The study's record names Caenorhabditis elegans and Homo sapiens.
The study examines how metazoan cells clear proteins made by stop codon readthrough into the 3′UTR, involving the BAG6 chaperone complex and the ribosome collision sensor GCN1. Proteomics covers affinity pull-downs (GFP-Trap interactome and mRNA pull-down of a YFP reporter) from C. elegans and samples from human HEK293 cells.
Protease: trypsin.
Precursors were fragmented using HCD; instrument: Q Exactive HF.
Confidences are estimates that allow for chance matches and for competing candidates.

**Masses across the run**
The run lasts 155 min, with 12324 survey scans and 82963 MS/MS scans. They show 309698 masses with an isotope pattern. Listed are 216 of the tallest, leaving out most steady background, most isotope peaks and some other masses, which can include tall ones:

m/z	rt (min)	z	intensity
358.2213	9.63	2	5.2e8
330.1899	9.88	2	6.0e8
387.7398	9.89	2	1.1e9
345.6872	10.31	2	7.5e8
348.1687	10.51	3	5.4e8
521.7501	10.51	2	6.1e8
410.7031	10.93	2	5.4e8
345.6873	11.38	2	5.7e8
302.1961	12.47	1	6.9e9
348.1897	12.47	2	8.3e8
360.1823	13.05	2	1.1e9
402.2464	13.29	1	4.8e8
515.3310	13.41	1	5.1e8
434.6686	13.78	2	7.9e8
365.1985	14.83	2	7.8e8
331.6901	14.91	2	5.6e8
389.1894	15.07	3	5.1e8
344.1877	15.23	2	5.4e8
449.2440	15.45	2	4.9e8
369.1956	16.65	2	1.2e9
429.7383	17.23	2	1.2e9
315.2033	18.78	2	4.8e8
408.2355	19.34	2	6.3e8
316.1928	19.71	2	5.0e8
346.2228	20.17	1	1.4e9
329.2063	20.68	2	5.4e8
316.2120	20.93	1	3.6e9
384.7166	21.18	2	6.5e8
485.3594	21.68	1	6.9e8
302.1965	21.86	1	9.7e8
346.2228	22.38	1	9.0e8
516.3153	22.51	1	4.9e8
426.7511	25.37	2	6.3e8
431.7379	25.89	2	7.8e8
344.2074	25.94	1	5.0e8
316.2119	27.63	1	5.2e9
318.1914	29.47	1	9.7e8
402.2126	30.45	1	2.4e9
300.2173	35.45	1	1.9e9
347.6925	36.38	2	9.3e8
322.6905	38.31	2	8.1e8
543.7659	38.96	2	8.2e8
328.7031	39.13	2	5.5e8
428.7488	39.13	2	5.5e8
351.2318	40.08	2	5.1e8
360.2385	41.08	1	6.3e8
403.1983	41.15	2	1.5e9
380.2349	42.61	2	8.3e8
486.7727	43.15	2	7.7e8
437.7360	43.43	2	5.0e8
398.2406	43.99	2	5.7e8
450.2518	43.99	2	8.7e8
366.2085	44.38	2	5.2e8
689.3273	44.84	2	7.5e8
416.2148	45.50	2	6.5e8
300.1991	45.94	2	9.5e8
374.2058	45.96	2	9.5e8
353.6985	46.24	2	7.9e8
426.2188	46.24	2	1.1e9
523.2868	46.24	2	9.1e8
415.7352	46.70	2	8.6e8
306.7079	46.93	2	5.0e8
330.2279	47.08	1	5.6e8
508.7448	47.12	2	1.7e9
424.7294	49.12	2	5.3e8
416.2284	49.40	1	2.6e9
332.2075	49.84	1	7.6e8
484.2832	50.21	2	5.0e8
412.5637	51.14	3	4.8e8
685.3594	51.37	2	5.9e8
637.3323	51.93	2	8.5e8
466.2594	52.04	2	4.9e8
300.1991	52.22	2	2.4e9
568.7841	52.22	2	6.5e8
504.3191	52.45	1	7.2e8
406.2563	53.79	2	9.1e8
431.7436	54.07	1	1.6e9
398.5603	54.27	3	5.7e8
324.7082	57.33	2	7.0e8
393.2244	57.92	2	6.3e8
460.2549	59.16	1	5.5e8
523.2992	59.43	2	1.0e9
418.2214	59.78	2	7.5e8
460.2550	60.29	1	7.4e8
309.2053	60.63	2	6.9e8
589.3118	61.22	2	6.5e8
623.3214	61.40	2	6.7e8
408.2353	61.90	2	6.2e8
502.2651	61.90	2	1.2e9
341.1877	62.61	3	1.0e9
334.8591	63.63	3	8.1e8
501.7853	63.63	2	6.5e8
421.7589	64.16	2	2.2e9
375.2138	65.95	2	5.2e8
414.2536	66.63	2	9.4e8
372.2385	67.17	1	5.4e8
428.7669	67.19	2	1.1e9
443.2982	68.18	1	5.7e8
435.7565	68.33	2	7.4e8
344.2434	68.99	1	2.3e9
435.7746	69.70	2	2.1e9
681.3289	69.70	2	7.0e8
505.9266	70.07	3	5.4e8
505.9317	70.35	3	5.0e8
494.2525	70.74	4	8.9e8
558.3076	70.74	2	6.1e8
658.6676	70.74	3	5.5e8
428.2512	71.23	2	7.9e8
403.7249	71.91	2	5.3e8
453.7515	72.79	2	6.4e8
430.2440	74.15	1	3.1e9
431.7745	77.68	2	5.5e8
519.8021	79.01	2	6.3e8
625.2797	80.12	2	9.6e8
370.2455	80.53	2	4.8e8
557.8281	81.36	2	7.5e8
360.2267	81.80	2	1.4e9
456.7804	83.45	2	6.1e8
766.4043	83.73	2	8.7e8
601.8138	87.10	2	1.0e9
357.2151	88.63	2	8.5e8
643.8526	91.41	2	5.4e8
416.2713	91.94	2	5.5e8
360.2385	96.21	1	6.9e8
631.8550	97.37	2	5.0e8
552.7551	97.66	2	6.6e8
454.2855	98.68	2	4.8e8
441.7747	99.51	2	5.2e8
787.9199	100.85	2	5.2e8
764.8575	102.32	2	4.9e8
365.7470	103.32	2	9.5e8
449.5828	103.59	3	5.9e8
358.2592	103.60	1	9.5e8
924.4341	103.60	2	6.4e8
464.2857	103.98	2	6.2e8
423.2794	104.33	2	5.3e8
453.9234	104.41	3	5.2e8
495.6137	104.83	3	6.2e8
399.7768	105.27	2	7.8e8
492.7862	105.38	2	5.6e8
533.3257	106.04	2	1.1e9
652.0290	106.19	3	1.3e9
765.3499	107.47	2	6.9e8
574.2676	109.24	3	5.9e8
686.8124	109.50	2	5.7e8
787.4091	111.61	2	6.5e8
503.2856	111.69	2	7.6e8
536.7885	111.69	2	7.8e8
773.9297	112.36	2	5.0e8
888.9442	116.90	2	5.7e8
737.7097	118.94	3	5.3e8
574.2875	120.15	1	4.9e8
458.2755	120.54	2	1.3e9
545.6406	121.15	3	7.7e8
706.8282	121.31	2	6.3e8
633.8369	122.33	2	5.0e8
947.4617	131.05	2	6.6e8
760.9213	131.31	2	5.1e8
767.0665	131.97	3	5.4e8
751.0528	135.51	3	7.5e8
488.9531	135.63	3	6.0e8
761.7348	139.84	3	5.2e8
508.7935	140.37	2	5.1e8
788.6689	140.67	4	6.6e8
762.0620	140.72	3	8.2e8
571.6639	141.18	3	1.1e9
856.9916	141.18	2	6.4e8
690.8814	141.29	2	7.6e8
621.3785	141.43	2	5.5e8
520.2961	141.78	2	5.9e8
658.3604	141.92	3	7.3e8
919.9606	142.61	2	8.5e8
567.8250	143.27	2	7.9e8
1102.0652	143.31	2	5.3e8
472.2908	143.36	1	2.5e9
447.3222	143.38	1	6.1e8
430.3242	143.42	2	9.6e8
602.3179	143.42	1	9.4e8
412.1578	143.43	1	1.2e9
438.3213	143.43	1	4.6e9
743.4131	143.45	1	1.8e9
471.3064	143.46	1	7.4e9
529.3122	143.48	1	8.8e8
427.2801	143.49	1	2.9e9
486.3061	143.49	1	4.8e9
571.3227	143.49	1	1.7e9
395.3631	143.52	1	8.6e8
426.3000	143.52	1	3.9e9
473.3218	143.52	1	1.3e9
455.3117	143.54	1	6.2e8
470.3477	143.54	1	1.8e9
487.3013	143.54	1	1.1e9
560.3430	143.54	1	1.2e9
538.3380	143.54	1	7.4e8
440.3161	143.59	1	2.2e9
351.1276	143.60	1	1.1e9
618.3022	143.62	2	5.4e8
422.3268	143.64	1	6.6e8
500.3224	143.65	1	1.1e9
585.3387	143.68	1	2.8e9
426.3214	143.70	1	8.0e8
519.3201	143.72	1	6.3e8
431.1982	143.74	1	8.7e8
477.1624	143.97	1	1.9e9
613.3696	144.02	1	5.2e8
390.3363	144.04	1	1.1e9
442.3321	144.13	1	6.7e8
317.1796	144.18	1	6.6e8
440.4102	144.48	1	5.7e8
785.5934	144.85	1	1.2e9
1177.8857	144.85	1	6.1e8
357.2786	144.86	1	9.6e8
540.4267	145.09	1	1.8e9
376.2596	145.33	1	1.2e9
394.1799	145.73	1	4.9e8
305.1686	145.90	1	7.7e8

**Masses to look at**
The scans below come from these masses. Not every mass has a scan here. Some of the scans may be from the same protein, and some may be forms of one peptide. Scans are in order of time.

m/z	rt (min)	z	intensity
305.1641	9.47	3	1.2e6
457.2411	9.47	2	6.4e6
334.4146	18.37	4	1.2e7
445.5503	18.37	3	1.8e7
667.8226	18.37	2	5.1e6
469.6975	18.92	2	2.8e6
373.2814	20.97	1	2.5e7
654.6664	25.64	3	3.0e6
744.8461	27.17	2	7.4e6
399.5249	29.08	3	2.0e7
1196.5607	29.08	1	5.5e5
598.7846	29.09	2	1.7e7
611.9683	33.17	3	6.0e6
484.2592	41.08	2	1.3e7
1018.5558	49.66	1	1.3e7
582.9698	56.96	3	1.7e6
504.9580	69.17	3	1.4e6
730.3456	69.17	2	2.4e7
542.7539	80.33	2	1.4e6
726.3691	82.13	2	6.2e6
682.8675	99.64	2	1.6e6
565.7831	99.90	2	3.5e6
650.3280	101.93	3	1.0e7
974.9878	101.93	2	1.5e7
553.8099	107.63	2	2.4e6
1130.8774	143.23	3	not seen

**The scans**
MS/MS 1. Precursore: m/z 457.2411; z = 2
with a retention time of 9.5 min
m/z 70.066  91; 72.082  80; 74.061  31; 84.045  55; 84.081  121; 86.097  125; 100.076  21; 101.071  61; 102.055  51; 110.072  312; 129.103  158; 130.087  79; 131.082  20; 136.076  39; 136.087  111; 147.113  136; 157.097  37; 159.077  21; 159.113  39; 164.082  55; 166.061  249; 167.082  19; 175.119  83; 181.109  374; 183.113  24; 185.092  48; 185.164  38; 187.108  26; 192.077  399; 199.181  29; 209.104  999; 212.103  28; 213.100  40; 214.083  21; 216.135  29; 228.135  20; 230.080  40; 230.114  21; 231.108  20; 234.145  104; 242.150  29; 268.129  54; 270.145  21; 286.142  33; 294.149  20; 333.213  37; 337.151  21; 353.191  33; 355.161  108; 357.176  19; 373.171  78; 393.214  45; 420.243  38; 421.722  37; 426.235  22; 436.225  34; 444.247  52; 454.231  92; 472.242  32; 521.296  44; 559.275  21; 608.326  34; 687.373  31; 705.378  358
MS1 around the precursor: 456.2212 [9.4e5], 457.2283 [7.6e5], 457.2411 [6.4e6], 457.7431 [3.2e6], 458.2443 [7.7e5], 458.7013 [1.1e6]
Call: AHPSTSVSK (confidence 0.99)
Source protein: Receptor-type tyrosine-protein phosphatase (clr-1, H2KZM6)
Ion assignments:
* 147.113 = y1
* 234.145 = y2
* 333.213 = y3
* 420.243 = y4
* 521.296 = y5
* 608.326 = y6
* 705.378 = y7
* 353.191 = y7^2
* 421.722 = y8^2
* 209.104 = b2
* 129.103 = y1-H2O
* 130.087 = y1-NH3
* 216.135 = y2-H2O
* 687.373 = y7-H2O
* 181.109 = a2
* 157.097 = internal PS-CO
* 159.113 = internal SV-CO
* 167.082 = internal PS-H2O
* 185.092 = internal PS
* 187.108 = internal SV
* 268.129 = internal PST-H2O
* 286.142 = internal PST
* 373.171 = internal PSTS
* 472.242 = internal PSTSV
* 559.275 = internal PSTSVS
* 70.066 = imm. P
* 72.082 = imm. V
* 74.061 = imm. T
* 84.081 = imm. K-NH3
* 110.072 = imm. H

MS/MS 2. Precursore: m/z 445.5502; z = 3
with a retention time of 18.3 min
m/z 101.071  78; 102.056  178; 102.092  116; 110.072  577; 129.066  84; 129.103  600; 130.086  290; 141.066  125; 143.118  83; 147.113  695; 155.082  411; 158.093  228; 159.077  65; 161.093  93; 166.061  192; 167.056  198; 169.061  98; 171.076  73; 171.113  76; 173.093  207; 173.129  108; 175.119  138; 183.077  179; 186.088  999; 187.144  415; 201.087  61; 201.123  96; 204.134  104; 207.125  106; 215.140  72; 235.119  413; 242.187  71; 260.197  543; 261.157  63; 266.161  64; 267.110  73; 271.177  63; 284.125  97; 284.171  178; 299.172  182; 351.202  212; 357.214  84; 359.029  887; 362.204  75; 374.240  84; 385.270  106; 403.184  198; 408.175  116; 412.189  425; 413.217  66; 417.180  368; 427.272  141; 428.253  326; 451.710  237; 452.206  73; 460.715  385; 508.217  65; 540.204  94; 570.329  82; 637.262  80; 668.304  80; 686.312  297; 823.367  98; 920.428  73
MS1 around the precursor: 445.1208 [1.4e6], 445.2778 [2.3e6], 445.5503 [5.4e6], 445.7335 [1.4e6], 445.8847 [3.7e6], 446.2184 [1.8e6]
Call: EATIPHGTDEHK (confidence 0.99)
Source protein: Protein F37C4.5 (CELE_ZK1055.7, O76449)
Ion assignments:
* 147.113 = y1
* 284.171 = y2
* 413.217 = y3
* 686.312 = y6
* 823.367 = y7
* 412.189 = y7^2
* 920.428 = y8
* 460.715 = y8^2
* 201.087 = b2
* 129.103 = y1-H2O
* 130.086 = y1-NH3
* 266.161 = y2-H2O
* 668.304 = y6-H2O
* 403.184 = y7-H2O^2
* 451.710 = y8-H2O^2
* 452.206 = y8-NH3^2
* 183.077 = b2-H2O
* 284.125 = b3-H2O
* 102.056 = a1
* 173.093 = a2
* 508.217 = internal PHGTD
* 637.262 = internal PHGTDE
* 110.072 = imm. H

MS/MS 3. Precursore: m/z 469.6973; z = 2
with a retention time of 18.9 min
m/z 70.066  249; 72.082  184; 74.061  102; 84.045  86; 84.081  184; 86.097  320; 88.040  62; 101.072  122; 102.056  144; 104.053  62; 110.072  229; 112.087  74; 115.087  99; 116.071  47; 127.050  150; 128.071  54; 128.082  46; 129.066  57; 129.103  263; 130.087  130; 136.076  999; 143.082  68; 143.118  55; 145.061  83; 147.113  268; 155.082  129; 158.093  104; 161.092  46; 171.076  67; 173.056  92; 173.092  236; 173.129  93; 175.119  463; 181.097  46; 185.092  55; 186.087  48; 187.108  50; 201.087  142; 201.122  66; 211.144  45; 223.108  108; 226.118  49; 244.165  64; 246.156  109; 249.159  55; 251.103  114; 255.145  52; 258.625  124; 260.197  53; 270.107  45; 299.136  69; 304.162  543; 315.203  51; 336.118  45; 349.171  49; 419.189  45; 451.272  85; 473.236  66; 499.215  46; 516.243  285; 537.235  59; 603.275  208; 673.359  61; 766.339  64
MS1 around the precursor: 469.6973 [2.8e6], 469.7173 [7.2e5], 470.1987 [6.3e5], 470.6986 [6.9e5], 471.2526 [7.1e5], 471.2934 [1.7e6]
Call: GDYSPDER (confidence 0.99)
Source protein: Probable 2-oxoadipate dehydrogenase complex component E1 homolog (ogdh-2, Q23629)
Ion assignments:
* 175.119 = y1
* 304.162 = y2
* 419.189 = y3
* 516.243 = y4
* 258.625 = y4^2
* 603.275 = y5
* 766.339 = y6
* 173.056 = b2
* 336.118 = b3
* 158.093 = y1-NH3
* 499.215 = y4-NH3
* 145.061 = a2
* 185.092 = internal SP
* 223.108 = internal YS-CO
* 251.103 = internal YS
* 70.066 = imm. P
* 84.045 = imm. E-H2O
* 88.040 = imm. D
* 102.056 = imm. E
* 112.087 = imm. R-NH3
* 136.076 = imm. Y

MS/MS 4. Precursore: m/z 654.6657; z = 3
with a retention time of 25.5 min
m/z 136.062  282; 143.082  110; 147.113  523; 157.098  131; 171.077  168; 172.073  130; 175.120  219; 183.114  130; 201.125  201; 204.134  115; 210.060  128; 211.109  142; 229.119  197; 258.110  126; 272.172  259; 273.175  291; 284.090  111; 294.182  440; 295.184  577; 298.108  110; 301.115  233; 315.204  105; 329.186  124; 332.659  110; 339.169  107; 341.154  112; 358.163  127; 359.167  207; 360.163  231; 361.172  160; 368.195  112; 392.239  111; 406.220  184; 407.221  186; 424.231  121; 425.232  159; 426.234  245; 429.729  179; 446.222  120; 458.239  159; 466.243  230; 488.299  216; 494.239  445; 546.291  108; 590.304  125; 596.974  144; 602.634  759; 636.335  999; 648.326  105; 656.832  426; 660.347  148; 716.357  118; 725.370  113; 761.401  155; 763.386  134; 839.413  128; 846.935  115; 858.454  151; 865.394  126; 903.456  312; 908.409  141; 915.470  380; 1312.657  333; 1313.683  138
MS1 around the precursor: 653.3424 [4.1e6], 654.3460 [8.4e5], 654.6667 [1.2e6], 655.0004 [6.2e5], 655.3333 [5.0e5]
Call: GVP[Oxidation]GSVHP[Oxidation]GVQGPTGDQGRK (confidence 0.90)
Source protein: COLlagen structural (dpy-14, G5EEB6)
Ion assignments:
* 147.113 = y1
* 488.299 = y4
* 660.347 = y6
* 761.401 = y7
* 858.454 = y8
* 429.729 = y8^2
* 915.470 = y9
* 458.239 = y9^2
* 1312.657 = y13
* 656.832 = y13^2
* 725.370 = y14^2
* 846.935 = y17^2
* 903.456 = y18^2
* 157.098 = b2
* 763.386 = b8
* 648.326 = y13-NH3^2
* 716.357 = y14-H2O^2
* 258.110 = internal P[Oxidation]GS
* 301.115 = internal GDQ
* 494.239 = internal P[Oxidation]GSVH

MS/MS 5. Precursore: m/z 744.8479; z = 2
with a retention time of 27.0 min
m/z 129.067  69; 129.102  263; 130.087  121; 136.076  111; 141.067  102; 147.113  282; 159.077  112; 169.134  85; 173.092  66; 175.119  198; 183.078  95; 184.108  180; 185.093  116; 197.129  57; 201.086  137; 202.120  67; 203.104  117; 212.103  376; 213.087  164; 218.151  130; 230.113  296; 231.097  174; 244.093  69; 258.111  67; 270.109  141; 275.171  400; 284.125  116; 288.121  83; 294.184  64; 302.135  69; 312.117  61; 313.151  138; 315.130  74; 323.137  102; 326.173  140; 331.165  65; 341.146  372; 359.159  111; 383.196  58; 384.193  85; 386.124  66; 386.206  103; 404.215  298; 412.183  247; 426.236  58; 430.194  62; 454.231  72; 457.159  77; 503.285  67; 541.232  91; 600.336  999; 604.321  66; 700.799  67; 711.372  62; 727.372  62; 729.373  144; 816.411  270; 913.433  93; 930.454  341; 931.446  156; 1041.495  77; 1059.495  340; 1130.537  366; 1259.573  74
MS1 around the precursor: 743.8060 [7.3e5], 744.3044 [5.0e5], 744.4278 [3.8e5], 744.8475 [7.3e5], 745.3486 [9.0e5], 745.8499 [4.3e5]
Call: AGTEAENSEPVEGAK (confidence 0.99)
Source protein: Protein F37C4.5 (CELE_ZK1055.7, O76449)
Ion assignments:
* 147.113 = y1
* 218.151 = y2
* 275.171 = y3
* 404.215 = y4
* 503.285 = y5
* 600.336 = y6
* 729.373 = y7
* 816.411 = y8
* 930.454 = y9
* 1059.495 = y10
* 1130.537 = y11
* 1259.573 = y12
* 129.067 = b2
* 230.113 = b3
* 359.159 = b4
* 430.194 = b5
* 129.102 = y1-H2O
* 130.087 = y1-NH3
* 386.206 = y4-H2O
* 711.372 = y7-H2O
* 913.433 = y9-NH3
* 1041.495 = y10-H2O
* 212.103 = b3-H2O
* 341.146 = b4-H2O
* 412.183 = b5-H2O
* 541.232 = b6-H2O
* 202.120 = a3
* 141.067 = internal GT-H2O
* 159.077 = internal GT
* 169.134 = internal PV-CO
* 173.092 = internal EA-CO
* 183.078 = internal EA-H2O
* 197.129 = internal PV
* 201.086 = internal EA
* 203.104 = internal TE-CO
* 213.087 = internal TE-H2O
* 231.097 = internal TE
* 244.093 = internal EN
* 258.111 = internal EGA
* 270.109 = internal GTE-H2O
* 284.125 = internal TEA-H2O
* 288.121 = internal GTE
* 302.135 = internal TEA
* 315.130 = internal AEN
* 326.173 = internal EPV
* 383.196 = internal PVEG
* 454.231 = internal PVEGA

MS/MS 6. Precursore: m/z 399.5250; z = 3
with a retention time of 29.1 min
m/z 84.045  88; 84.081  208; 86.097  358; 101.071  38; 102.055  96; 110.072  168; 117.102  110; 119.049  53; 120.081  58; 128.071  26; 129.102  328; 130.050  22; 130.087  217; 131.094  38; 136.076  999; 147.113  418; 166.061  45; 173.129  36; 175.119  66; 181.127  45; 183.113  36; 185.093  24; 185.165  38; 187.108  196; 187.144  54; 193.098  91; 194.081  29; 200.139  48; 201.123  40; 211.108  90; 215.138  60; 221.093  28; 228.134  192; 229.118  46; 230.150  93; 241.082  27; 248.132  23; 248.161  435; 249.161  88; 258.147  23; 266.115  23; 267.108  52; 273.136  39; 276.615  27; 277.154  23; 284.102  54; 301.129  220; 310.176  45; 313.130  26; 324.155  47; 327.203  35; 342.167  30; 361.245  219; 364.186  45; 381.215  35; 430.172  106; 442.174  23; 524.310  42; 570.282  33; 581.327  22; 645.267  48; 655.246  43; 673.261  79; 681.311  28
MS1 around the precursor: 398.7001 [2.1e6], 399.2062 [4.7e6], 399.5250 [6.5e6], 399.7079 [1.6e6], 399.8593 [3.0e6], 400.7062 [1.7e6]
Call: YHEEGGYITK (confidence 0.99)
Source protein: Protein F37C4.5 (CELE_ZK1055.7, O76449)
Ion assignments:
* 147.113 = y1
* 248.161 = y2
* 361.245 = y3
* 181.127 = y3^2
* 524.310 = y4
* 581.327 = y5
* 301.129 = b2
* 430.172 = b3
* 673.261 = b6
* 129.102 = y1-H2O
* 130.087 = y1-NH3
* 230.150 = y2-H2O
* 655.246 = b6-H2O
* 273.136 = a2
* 645.267 = a6
* 187.144 = internal IT-CO
* 193.098 = internal GY-CO
* 215.138 = internal IT
* 221.093 = internal GY
* 249.161 = internal YI-CO
* 267.108 = internal HE
* 277.154 = internal YI
* 84.045 = imm. E-H2O
* 84.081 = imm. K-NH3
* 86.097 = imm. L/I
* 102.055 = imm. E
* 110.072 = imm. H
* 136.076 = imm. Y

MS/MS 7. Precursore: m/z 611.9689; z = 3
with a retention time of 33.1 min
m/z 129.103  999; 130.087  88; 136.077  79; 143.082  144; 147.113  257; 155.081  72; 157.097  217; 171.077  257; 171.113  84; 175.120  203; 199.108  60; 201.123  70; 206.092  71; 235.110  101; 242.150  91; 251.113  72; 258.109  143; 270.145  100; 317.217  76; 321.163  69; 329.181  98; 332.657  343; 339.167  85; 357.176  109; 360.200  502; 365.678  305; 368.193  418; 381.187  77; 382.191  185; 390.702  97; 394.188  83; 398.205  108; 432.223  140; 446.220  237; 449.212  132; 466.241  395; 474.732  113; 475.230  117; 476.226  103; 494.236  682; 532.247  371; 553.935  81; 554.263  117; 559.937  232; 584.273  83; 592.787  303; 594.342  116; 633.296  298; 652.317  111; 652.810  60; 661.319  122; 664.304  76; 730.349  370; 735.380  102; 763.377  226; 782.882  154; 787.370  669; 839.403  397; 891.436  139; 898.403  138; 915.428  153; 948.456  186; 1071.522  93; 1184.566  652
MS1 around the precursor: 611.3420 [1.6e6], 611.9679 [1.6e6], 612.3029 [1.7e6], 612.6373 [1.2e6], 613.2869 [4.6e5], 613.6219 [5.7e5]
Compared with scan 4, the neutral mass is about 128.09 Da lighter. Shared peaks include scan 4's b2 and b8. Shifted by that mass, divided by the ion's charge: scan 4's y4 to 360.200 (y3 here), y6 to 532.247 (y5 here), y7 to 633.296 (y6 here), y8 to 730.349 (y7 here), y8^2 to 365.678 (y7^2 here).
Call: GVP[Oxidation]GSVHP[Oxidation]GVQGPTGDQGR (confidence 0.75)
Source protein: COLlagen structural (dpy-14, G5EEB6), if the peptide is right
Ion assignments:
* 175.120 = y1
* 360.200 = y3
* 475.230 = y4
* 532.247 = y5
* 633.296 = y6
* 730.349 = y7
* 365.678 = y7^2
* 787.370 = y8
* 394.188 = y8^2
* 915.428 = y9
* 1071.522 = y11
* 1184.566 = y12
* 592.787 = y12^2
* 661.319 = y13^2
* 782.882 = y16^2
* 839.403 = y17^2
* 559.937 = y17^3
* 157.097 = b2
* 270.145 = b3
* 763.377 = b8
* 382.191 = b8^2
* 898.403 = y9-NH3
* 449.212 = y9-H2O^2
* 584.273 = y12-NH3^2
* 652.317 = y13-H2O^2
* 652.810 = y13-NH3^2
* 129.103 = a2
* 242.150 = a3
* 735.380 = a8
* 143.082 = internal P[Oxidation]G-CO
* 155.081 = internal GP
* 171.077 = internal P[Oxidation]G
* 171.113 = internal PT-CO
* 199.108 = internal PT
* 251.113 = internal HP[Oxidation]
* 258.109 = internal P[Oxidation]GS
* 357.176 = internal VP[Oxidation]GS
* 381.187 = internal GSVH
* 398.205 = internal P[Oxidation]GVQ
* 494.236 = internal P[Oxidation]GSVH

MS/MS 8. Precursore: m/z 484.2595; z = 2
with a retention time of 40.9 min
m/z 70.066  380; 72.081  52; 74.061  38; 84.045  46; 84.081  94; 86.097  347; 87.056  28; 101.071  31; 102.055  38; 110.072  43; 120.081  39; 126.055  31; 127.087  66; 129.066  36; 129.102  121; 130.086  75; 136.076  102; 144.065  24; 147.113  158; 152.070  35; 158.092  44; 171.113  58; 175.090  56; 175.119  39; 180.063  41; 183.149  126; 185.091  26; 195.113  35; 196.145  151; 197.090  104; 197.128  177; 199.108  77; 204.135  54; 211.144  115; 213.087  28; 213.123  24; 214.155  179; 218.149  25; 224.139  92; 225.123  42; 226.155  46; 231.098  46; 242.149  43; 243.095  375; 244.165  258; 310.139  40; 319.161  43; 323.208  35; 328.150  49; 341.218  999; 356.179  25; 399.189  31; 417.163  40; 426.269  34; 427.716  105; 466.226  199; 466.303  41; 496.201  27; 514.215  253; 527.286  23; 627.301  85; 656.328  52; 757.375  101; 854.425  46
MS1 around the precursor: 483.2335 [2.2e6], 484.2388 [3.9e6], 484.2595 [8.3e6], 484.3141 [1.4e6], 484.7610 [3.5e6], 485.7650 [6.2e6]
Call: LPTEADPPK (confidence 0.99)
Source protein: Protein F37C4.5 (CELE_ZK1055.7, O76449)
Ion assignments:
* 147.113 = y1
* 244.165 = y2
* 341.218 = y3
* 527.286 = y5
* 656.328 = y6
* 757.375 = y7
* 854.425 = y8
* 427.716 = y8^2
* 211.144 = b2
* 627.301 = b6
* 129.102 = y1-H2O
* 130.086 = y1-NH3
* 226.155 = y2-H2O
* 323.208 = y3-H2O
* 183.149 = a2
* 171.113 = internal PT-CO
* 185.091 = internal DP-CO
* 195.113 = internal PP
* 199.108 = internal PT
* 213.087 = internal DP
* 231.098 = internal TE
* 310.139 = internal DPP
* 328.150 = internal PTE
* 399.189 = internal PTEA
* 417.163 = internal TEAD
* 514.215 = internal PTEAD
* 70.066 = imm. P
* 74.061 = imm. T
* 84.045 = imm. E-H2O
* 84.081 = imm. K-NH3
* 86.097 = imm. L/I
* 102.055 = imm. E

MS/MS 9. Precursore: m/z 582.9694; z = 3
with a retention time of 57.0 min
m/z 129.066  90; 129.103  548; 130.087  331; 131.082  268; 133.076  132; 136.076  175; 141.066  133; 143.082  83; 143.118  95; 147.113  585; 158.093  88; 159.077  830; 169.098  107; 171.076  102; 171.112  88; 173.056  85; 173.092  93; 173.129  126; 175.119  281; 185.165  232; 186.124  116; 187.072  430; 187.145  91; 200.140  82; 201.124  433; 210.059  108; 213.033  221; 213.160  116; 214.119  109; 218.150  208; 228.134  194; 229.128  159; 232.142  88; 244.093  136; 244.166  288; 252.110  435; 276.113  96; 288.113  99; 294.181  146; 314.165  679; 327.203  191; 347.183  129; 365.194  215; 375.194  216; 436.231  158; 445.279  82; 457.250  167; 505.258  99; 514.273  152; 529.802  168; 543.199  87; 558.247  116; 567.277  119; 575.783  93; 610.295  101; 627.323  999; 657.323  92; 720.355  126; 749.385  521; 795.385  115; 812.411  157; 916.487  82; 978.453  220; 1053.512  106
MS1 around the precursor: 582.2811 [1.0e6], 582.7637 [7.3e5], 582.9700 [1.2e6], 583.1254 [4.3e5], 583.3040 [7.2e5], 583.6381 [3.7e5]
Call: VINVNGPP[Oxidation]GAGGAP[Oxidation]GPQGR (confidence 0.70)
Source protein: COLlagen structural (dpy-14, G5EEB6), if the peptide is right
Ion assignments:
* 175.119 = y1
* 232.142 = y2
* 457.250 = y4
* 229.128 = y4^2
* 514.273 = y5
* 627.323 = y6
* 314.165 = y6^2
* 812.411 = y9
* 1053.512 = y12
* 575.783 = y13^2
* 213.160 = b2
* 327.203 = b3
* 158.093 = y1-NH3
* 610.295 = y6-NH3
* 795.385 = y9-NH3
* 567.277 = y13-NH3^2
* 185.165 = a2

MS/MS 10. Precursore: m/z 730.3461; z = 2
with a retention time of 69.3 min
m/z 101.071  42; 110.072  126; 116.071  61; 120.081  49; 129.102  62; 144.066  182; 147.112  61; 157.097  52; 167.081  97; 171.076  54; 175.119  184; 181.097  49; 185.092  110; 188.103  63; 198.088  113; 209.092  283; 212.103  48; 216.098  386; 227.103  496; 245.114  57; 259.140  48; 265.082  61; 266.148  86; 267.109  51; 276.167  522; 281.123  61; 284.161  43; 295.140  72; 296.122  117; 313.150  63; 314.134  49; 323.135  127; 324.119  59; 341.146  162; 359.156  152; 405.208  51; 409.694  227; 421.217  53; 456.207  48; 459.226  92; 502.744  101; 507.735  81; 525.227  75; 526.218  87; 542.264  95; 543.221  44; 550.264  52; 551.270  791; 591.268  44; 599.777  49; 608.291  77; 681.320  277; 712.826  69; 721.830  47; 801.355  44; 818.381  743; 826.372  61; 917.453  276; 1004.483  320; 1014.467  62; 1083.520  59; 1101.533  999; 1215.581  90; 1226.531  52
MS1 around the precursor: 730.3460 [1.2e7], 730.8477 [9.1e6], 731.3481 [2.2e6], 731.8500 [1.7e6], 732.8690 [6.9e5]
Call: [Acetyl]-TTNPSVHEFETR (confidence 0.99)
Source protein: Protein F37C4.5 (CELE_ZK1055.7, O76449)
Ion assignments:
* 175.119 = y1
* 276.167 = y2
* 405.208 = y3
* 681.320 = y5
* 818.381 = y6
* 409.694 = y6^2
* 917.453 = y7
* 459.226 = y7^2
* 1004.483 = y8
* 502.744 = y8^2
* 1101.533 = y9
* 551.270 = y9^2
* 1215.581 = y10
* 608.291 = y10^2
* 144.066 = b1
* 245.114 = b2
* 359.156 = b3
* 456.207 = b4
* 259.140 = y2-NH3
* 801.355 = y6-NH3
* 1083.520 = y9-H2O
* 542.264 = y9-H2O^2
* 599.777 = y10-NH3^2
* 227.103 = b2-H2O
* 341.146 = b3-H2O
* 525.227 = b5-H2O
* 526.218 = b5-NH3
* 116.071 = a1
* 721.830 = precursor-NH3^2
* 157.097 = internal PS-CO
* 167.081 = internal PS-H2O
* 185.092 = internal PS
* 188.103 = internal TN-CO
* 198.088 = internal TN-H2O
* 212.103 = internal NP
* 216.098 = internal TN
* 266.148 = internal PSV-H2O
* 267.109 = internal HE
* 284.161 = internal PSV
* 295.140 = internal TNP-H2O
* 313.150 = internal TNP
* 421.217 = internal PSVH
* 543.221 = internal HEFE
* 550.264 = internal PSVHE
* 110.072 = imm. H
* 120.081 = imm. F

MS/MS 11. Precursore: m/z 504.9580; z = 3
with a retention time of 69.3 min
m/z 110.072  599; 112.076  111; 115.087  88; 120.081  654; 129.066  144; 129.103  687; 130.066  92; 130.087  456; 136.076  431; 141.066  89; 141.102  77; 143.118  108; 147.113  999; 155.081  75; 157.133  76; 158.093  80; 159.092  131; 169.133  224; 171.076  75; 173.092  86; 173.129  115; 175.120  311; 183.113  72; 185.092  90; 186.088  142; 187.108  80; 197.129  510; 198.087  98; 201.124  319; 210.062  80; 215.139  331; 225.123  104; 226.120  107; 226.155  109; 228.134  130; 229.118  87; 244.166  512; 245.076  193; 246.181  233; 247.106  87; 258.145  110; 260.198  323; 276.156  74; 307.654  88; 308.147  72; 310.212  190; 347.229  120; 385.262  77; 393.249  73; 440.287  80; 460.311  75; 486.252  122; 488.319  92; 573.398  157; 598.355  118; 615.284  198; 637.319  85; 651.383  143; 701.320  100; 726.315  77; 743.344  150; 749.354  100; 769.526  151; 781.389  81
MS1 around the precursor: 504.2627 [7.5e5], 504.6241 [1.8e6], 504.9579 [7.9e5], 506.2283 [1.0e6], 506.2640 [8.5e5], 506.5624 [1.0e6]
Call: NTRNEQPVLLTVK picked at isotope +1 (confidence 0.99)
Source protein: Protein F37C4.5 (CELE_ZK1055.7, O76449)
Ion assignments:
* 147.113 = y1
* 246.181 = y2
* 347.229 = y3
* 460.311 = y4
* 573.398 = y5
* 769.526 = y7
* 385.262 = y7^2
* 615.284 = b5
* 308.147 = b5^2
* 743.344 = b6
* 129.103 = y1-H2O
* 130.087 = y1-NH3
* 440.287 = y8-H2O^2
* 198.087 = b2-H2O
* 726.315 = b6-NH3
* 310.212 = internal PVL

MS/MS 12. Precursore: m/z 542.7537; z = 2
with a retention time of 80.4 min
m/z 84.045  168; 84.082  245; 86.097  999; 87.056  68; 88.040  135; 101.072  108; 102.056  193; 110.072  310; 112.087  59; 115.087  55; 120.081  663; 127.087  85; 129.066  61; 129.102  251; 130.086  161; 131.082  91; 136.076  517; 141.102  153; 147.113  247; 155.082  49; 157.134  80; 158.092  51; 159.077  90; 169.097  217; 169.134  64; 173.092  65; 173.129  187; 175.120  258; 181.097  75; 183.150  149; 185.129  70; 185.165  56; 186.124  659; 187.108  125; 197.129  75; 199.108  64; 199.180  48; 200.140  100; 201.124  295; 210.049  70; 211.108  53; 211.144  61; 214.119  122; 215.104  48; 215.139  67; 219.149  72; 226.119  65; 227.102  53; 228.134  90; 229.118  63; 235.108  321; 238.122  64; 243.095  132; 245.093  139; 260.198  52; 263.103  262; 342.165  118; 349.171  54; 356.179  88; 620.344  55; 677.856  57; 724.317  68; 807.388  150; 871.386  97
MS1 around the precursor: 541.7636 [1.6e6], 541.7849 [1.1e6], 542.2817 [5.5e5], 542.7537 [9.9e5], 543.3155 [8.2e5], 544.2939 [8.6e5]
Call: NVFDLM[Oxidation]SDK (confidence 0.98)
Source protein: Cap-specific mRNA (nucleoside-2'-O-)-methyltransferase 1 (cmtr-1, Q9NAA5)
Ion assignments:
* 147.113 = y1
* 349.171 = y3
* 724.317 = y6
* 871.386 = y7
* 214.119 = b2
* 129.102 = y1-H2O
* 130.086 = y1-NH3
* 807.388 = y7-CH4SO
* 87.056 = a1
* 186.124 = a2
* 84.082 = imm. K-NH3
* 86.097 = imm. L/I
* 88.040 = imm. D
* 120.081 = imm. F

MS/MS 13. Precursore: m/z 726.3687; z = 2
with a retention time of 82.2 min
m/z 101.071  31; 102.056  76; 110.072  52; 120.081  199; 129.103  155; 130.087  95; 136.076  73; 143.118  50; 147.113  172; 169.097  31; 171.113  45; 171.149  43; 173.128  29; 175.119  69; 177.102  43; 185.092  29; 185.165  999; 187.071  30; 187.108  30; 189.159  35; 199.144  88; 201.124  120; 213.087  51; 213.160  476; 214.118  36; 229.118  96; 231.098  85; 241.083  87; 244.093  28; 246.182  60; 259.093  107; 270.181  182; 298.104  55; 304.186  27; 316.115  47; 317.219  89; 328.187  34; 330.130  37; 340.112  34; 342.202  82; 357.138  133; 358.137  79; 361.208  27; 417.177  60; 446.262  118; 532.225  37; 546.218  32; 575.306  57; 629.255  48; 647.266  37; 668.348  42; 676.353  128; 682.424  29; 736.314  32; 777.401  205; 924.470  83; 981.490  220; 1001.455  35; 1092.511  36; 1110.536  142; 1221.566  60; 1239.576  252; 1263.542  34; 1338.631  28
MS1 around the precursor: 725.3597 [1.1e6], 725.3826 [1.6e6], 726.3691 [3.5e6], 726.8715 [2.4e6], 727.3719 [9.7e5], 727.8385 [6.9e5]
Call: LVEEGFTTEEAVK (confidence 0.99)
Source protein: Probable 2-oxoadipate dehydrogenase complex component E1 homolog (ogdh-2, Q23629)
Ion assignments:
* 147.113 = y1
* 246.182 = y2
* 317.219 = y3
* 446.262 = y4
* 575.306 = y5
* 676.353 = y6
* 777.401 = y7
* 924.470 = y8
* 981.490 = y9
* 1110.536 = y10
* 1239.576 = y11
* 213.160 = b2
* 342.202 = b3
* 129.103 = y1-H2O
* 130.087 = y1-NH3
* 1221.566 = y11-H2O
* 185.165 = a2
* 143.118 = internal AV-CO
* 171.113 = internal AV
* 187.071 = internal EG
* 201.124 = internal VE-CO
* 213.087 = internal TE-H2O
* 229.118 = internal VE
* 231.098 = internal TE
* 241.083 = internal EE-H2O
* 259.093 = internal EE
* 298.104 = internal EEG-H2O
* 316.115 = internal EEG
* 330.130 = internal EEA
* 102.056 = imm. E
* 120.081 = imm. F

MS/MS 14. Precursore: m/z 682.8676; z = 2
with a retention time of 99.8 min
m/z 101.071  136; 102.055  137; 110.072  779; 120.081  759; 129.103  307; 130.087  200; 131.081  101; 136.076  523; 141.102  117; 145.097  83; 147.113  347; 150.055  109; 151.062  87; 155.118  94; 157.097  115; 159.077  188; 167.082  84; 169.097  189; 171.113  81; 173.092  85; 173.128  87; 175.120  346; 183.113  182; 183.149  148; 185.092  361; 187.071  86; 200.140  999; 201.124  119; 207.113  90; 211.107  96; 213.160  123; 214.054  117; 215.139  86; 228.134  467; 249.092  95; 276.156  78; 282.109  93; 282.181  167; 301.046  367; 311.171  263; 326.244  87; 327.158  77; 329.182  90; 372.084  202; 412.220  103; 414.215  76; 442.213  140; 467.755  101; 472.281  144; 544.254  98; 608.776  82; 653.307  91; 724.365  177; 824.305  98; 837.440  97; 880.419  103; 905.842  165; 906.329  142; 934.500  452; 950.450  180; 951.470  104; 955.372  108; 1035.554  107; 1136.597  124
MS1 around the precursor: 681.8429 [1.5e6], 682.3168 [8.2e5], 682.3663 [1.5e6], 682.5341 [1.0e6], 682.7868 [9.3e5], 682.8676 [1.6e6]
Call: NLTTPLSSNFAAK picked at isotope +1 (confidence 0.99)
Source protein: Receptor-type tyrosine-protein phosphatase (clr-1, H2KZM6)
Ion assignments:
* 147.113 = y1
* 724.365 = y7
* 837.440 = y8
* 934.500 = y9
* 467.755 = y9^2
* 1035.554 = y10
* 1136.597 = y11
* 228.134 = b2
* 329.182 = b3
* 129.103 = y1-H2O
* 130.087 = y1-NH3
* 201.124 = y2-NH3
* 211.107 = b2-NH3
* 311.171 = b3-H2O
* 412.220 = b4-H2O
* 200.140 = a2
* 120.081 = imm. F

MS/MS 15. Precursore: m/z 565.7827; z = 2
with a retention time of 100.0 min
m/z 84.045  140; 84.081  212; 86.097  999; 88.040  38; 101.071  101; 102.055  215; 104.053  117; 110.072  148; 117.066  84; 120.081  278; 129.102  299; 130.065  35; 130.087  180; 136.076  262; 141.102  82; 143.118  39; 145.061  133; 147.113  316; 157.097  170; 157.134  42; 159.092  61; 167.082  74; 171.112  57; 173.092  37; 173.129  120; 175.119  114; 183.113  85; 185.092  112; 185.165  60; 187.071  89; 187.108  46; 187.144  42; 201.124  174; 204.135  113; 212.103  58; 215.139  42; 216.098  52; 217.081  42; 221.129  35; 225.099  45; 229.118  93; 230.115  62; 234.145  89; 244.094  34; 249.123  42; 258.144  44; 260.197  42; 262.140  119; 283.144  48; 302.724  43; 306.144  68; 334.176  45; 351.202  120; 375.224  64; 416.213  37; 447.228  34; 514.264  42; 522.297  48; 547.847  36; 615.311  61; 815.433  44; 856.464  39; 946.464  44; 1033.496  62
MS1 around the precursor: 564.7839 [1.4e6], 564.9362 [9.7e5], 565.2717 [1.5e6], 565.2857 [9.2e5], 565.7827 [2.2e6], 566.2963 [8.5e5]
Call: PSMSITYFGK (confidence 0.99)
Source protein: Protein F37C4.5 (CELE_ZK1055.7, O76449)
Ion assignments:
* 147.113 = y1
* 204.135 = y2
* 351.202 = y3
* 514.264 = y4
* 615.311 = y5
* 815.433 = y7
* 946.464 = y8
* 1033.496 = y9
* 185.092 = b2
* 129.102 = y1-H2O
* 130.087 = y1-NH3
* 187.108 = y2-NH3
* 334.176 = y3-NH3
* 167.082 = b2-H2O
* 157.097 = a2
* 173.129 = internal SI-CO
* 183.113 = internal SI-H2O
* 187.144 = internal IT-CO
* 201.124 = internal SI
* 215.139 = internal IT
* 84.081 = imm. K-NH3
* 86.097 = imm. L/I
* 104.053 = imm. M
* 120.081 = imm. F
* 136.076 = imm. Y

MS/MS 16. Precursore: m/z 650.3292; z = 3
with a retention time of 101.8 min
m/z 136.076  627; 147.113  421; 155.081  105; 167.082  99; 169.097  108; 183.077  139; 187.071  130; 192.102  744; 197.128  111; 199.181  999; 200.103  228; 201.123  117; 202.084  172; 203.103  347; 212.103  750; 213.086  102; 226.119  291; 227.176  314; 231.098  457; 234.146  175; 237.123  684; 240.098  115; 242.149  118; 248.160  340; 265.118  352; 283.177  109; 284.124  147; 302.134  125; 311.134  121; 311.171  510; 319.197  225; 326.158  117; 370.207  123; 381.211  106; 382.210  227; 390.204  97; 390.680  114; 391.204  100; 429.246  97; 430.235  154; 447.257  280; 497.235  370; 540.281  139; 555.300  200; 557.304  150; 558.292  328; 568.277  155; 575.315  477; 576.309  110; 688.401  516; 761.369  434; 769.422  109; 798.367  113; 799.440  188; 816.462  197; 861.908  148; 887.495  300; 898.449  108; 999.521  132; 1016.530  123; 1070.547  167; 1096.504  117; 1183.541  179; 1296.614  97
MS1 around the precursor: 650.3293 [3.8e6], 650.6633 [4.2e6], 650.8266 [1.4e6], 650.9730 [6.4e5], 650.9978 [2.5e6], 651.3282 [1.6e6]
Call: ILSNPQLSHEFSSQFSK (confidence 0.99)
Source protein: Protein containing ALS2cr12 (ALS2CR12) signature (pals-37, B6EU63)
Ion assignments:
* 147.113 = y1
* 234.146 = y2
* 381.211 = y3
* 1096.504 = y9
* 1183.541 = y10
* 1296.614 = y11
* 761.369 = y13^2
* 861.908 = y15^2
* 227.176 = b2
* 199.181 = a2
Probable second peptide in the scan: TEATEAFFGVTK, 2+, precursor 650.83. Ions: b2 231.098, y2 248.160, b3 302.134, y7 769.422, y9 999.521, y10 1070.547

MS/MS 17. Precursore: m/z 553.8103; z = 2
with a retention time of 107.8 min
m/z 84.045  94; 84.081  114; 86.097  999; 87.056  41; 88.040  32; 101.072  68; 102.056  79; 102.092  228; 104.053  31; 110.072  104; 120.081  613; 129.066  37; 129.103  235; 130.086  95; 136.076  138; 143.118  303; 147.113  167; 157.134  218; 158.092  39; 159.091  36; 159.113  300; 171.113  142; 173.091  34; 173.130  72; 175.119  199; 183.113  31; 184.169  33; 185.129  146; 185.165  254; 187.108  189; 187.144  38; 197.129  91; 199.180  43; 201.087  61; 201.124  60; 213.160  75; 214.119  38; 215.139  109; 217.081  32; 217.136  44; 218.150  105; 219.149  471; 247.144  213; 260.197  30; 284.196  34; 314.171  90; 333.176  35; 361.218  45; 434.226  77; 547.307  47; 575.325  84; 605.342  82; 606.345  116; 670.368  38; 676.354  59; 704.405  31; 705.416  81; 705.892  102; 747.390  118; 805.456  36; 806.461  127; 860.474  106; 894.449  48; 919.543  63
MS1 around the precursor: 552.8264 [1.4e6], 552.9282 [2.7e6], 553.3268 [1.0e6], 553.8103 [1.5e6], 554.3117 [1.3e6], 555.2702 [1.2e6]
Call: FVIAEITDAK (confidence 0.99)
Source protein: Minor tail protein (rexd-1, Q9N412)
Ion assignments:
* 147.113 = y1
* 218.150 = y2
* 333.176 = y3
* 434.226 = y4
* 547.307 = y5
* 676.354 = y6
* 747.390 = y7
* 860.474 = y8
* 247.144 = b2
* 129.103 = y1-H2O
* 130.086 = y1-NH3
* 201.124 = y2-NH3
* 219.149 = a2
* 157.134 = internal IA-CO
* 173.091 = internal AE-CO
* 185.129 = internal IA
* 185.165 = internal VI-CO
* 187.144 = internal IT-CO
* 197.129 = internal IT-H2O
* 201.087 = internal AE
* 213.160 = internal VI
* 215.139 = internal IT
* 217.081 = internal TD
* 284.196 = internal VIA
* 314.171 = internal IAE
* 84.045 = imm. E-H2O
* 84.081 = imm. K-NH3
* 86.097 = imm. L/I
* 88.040 = imm. D
* 102.056 = imm. E
* 120.081 = imm. F

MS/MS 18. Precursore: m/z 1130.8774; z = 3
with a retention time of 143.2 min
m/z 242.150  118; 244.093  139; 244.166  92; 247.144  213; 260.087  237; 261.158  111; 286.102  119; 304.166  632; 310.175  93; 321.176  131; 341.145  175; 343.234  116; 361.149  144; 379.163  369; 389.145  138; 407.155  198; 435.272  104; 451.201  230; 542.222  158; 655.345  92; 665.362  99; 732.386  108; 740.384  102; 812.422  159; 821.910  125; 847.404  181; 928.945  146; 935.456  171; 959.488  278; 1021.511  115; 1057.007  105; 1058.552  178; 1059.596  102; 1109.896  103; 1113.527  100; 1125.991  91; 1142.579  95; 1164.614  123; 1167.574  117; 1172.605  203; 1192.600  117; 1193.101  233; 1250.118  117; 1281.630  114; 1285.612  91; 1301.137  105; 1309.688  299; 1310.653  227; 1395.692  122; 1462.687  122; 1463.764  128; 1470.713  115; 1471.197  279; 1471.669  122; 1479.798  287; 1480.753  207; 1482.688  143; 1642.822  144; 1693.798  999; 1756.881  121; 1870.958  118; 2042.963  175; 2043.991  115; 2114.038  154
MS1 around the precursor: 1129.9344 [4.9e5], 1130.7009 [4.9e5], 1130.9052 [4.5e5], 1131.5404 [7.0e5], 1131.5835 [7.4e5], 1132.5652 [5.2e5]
Call: FVGM[Oxidation]PNETDGTLAGDLNYGLHNVFFTELFR (confidence 0.99)
Source protein: Probable NADH dehydrogenase [ubiquinone] iron-sulfur protein 8, mitochondrial (ndus-8, Q22619)
Ion assignments:
* 435.272 = y3
* 665.362 = y5
* 812.422 = y6
* 959.488 = y7
* 1058.552 = y8
* 1172.605 = y9
* 1309.688 = y10
* 655.345 = y10^2
* 1479.798 = y12
* 740.384 = y12^2
* 1642.822 = y13
* 821.910 = y13^2
* 1756.881 = y14
* 1021.511 = y17^2
* 1192.600 = y21^2
* 1250.118 = y22^2
* 1470.713 = y26^2
* 247.144 = b2
* 304.166 = b3
* 451.201 = b4
* 1285.612 = b13-CH4SO
* 242.150 = internal LAG
* 244.093 = internal AGD
* 341.145 = internal PNE
* 1193.101 = y21^2 M+1

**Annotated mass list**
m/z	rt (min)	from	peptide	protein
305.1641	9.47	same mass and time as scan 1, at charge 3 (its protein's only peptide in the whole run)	AHPSTSVSK	clr-1 (rests on one peptide)
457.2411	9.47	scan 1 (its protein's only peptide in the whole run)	AHPSTSVSK	clr-1 (rests on one peptide)
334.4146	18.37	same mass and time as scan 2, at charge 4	EATIPHGTDEHK	Protein F37C4.5 (O76449)
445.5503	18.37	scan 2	EATIPHGTDEHK	Protein F37C4.5 (O76449)
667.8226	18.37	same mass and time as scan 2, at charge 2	EATIPHGTDEHK	Protein F37C4.5 (O76449)
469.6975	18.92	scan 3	GDYSPDER	ogdh-2
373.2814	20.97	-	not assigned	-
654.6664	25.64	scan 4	GVP[Oxidation]GSVHP[Oxidation]GVQGPTGDQGRK	dpy-14
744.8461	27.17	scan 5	AGTEAENSEPVEGAK	Protein F37C4.5 (O76449)
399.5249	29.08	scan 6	YHEEGGYITK	Protein F37C4.5 (O76449)
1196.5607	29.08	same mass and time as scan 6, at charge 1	YHEEGGYITK	Protein F37C4.5 (O76449)
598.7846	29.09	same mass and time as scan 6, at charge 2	YHEEGGYITK	Protein F37C4.5 (O76449)
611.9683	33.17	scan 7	GVP[Oxidation]GSVHP[Oxidation]GVQGPTGDQGR (uncertain)	dpy-14, if the peptide is right
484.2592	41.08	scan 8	LPTEADPPK	Protein F37C4.5 (O76449)
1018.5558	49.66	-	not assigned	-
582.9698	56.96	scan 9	VINVNGPP[Oxidation]GAGGAP[Oxidation]GPQGR (uncertain)	dpy-14, if the peptide is right
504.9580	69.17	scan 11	NTRNEQPVLLTVK picked at isotope +1	Protein F37C4.5 (O76449)
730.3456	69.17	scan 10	[Acetyl]-TTNPSVHEFETR	Protein F37C4.5 (O76449)
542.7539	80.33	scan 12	NVFDLM[Oxidation]SDK	cmtr-1
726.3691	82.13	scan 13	LVEEGFTTEEAVK	ogdh-2
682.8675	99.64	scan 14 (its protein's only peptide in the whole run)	NLTTPLSSNFAAK picked at isotope +1	clr-1 (rests on one peptide)
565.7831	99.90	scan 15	PSMSITYFGK	Protein F37C4.5 (O76449)
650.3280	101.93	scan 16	ILSNPQLSHEFSSQFSK	pals-37
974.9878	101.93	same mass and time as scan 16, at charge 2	ILSNPQLSHEFSSQFSK	pals-37
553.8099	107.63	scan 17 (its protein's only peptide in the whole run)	FVIAEITDAK	rexd-1 (rests on one peptide)
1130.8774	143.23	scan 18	FVGM[Oxidation]PNETDGTLAGDLNYGLHNVFFTELFR	ndus-8

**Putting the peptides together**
- Scans 1 and 14: 2 peptides of Receptor-type tyrosine-protein phosphatase (clr-1, H2KZM6). These scans cover residues 173-181 and 1145-1157 of its 1409 residues.
- Scans 2, 5, 6, 8, 10, 11 and 15: 7 peptides of Protein F37C4.5 (CELE_ZK1055.7, O76449). These scans cover residues 2-13, 79-87, 242-251, 355-366, 452-461, 475-487 and 515-529 of its 570 residues.
- Scans 3 and 13: 2 peptides of Probable 2-oxoadipate dehydrogenase complex component E1 homolog (ogdh-2, Q23629). These scans cover residues 300-307 and 456-468 of its 911 residues.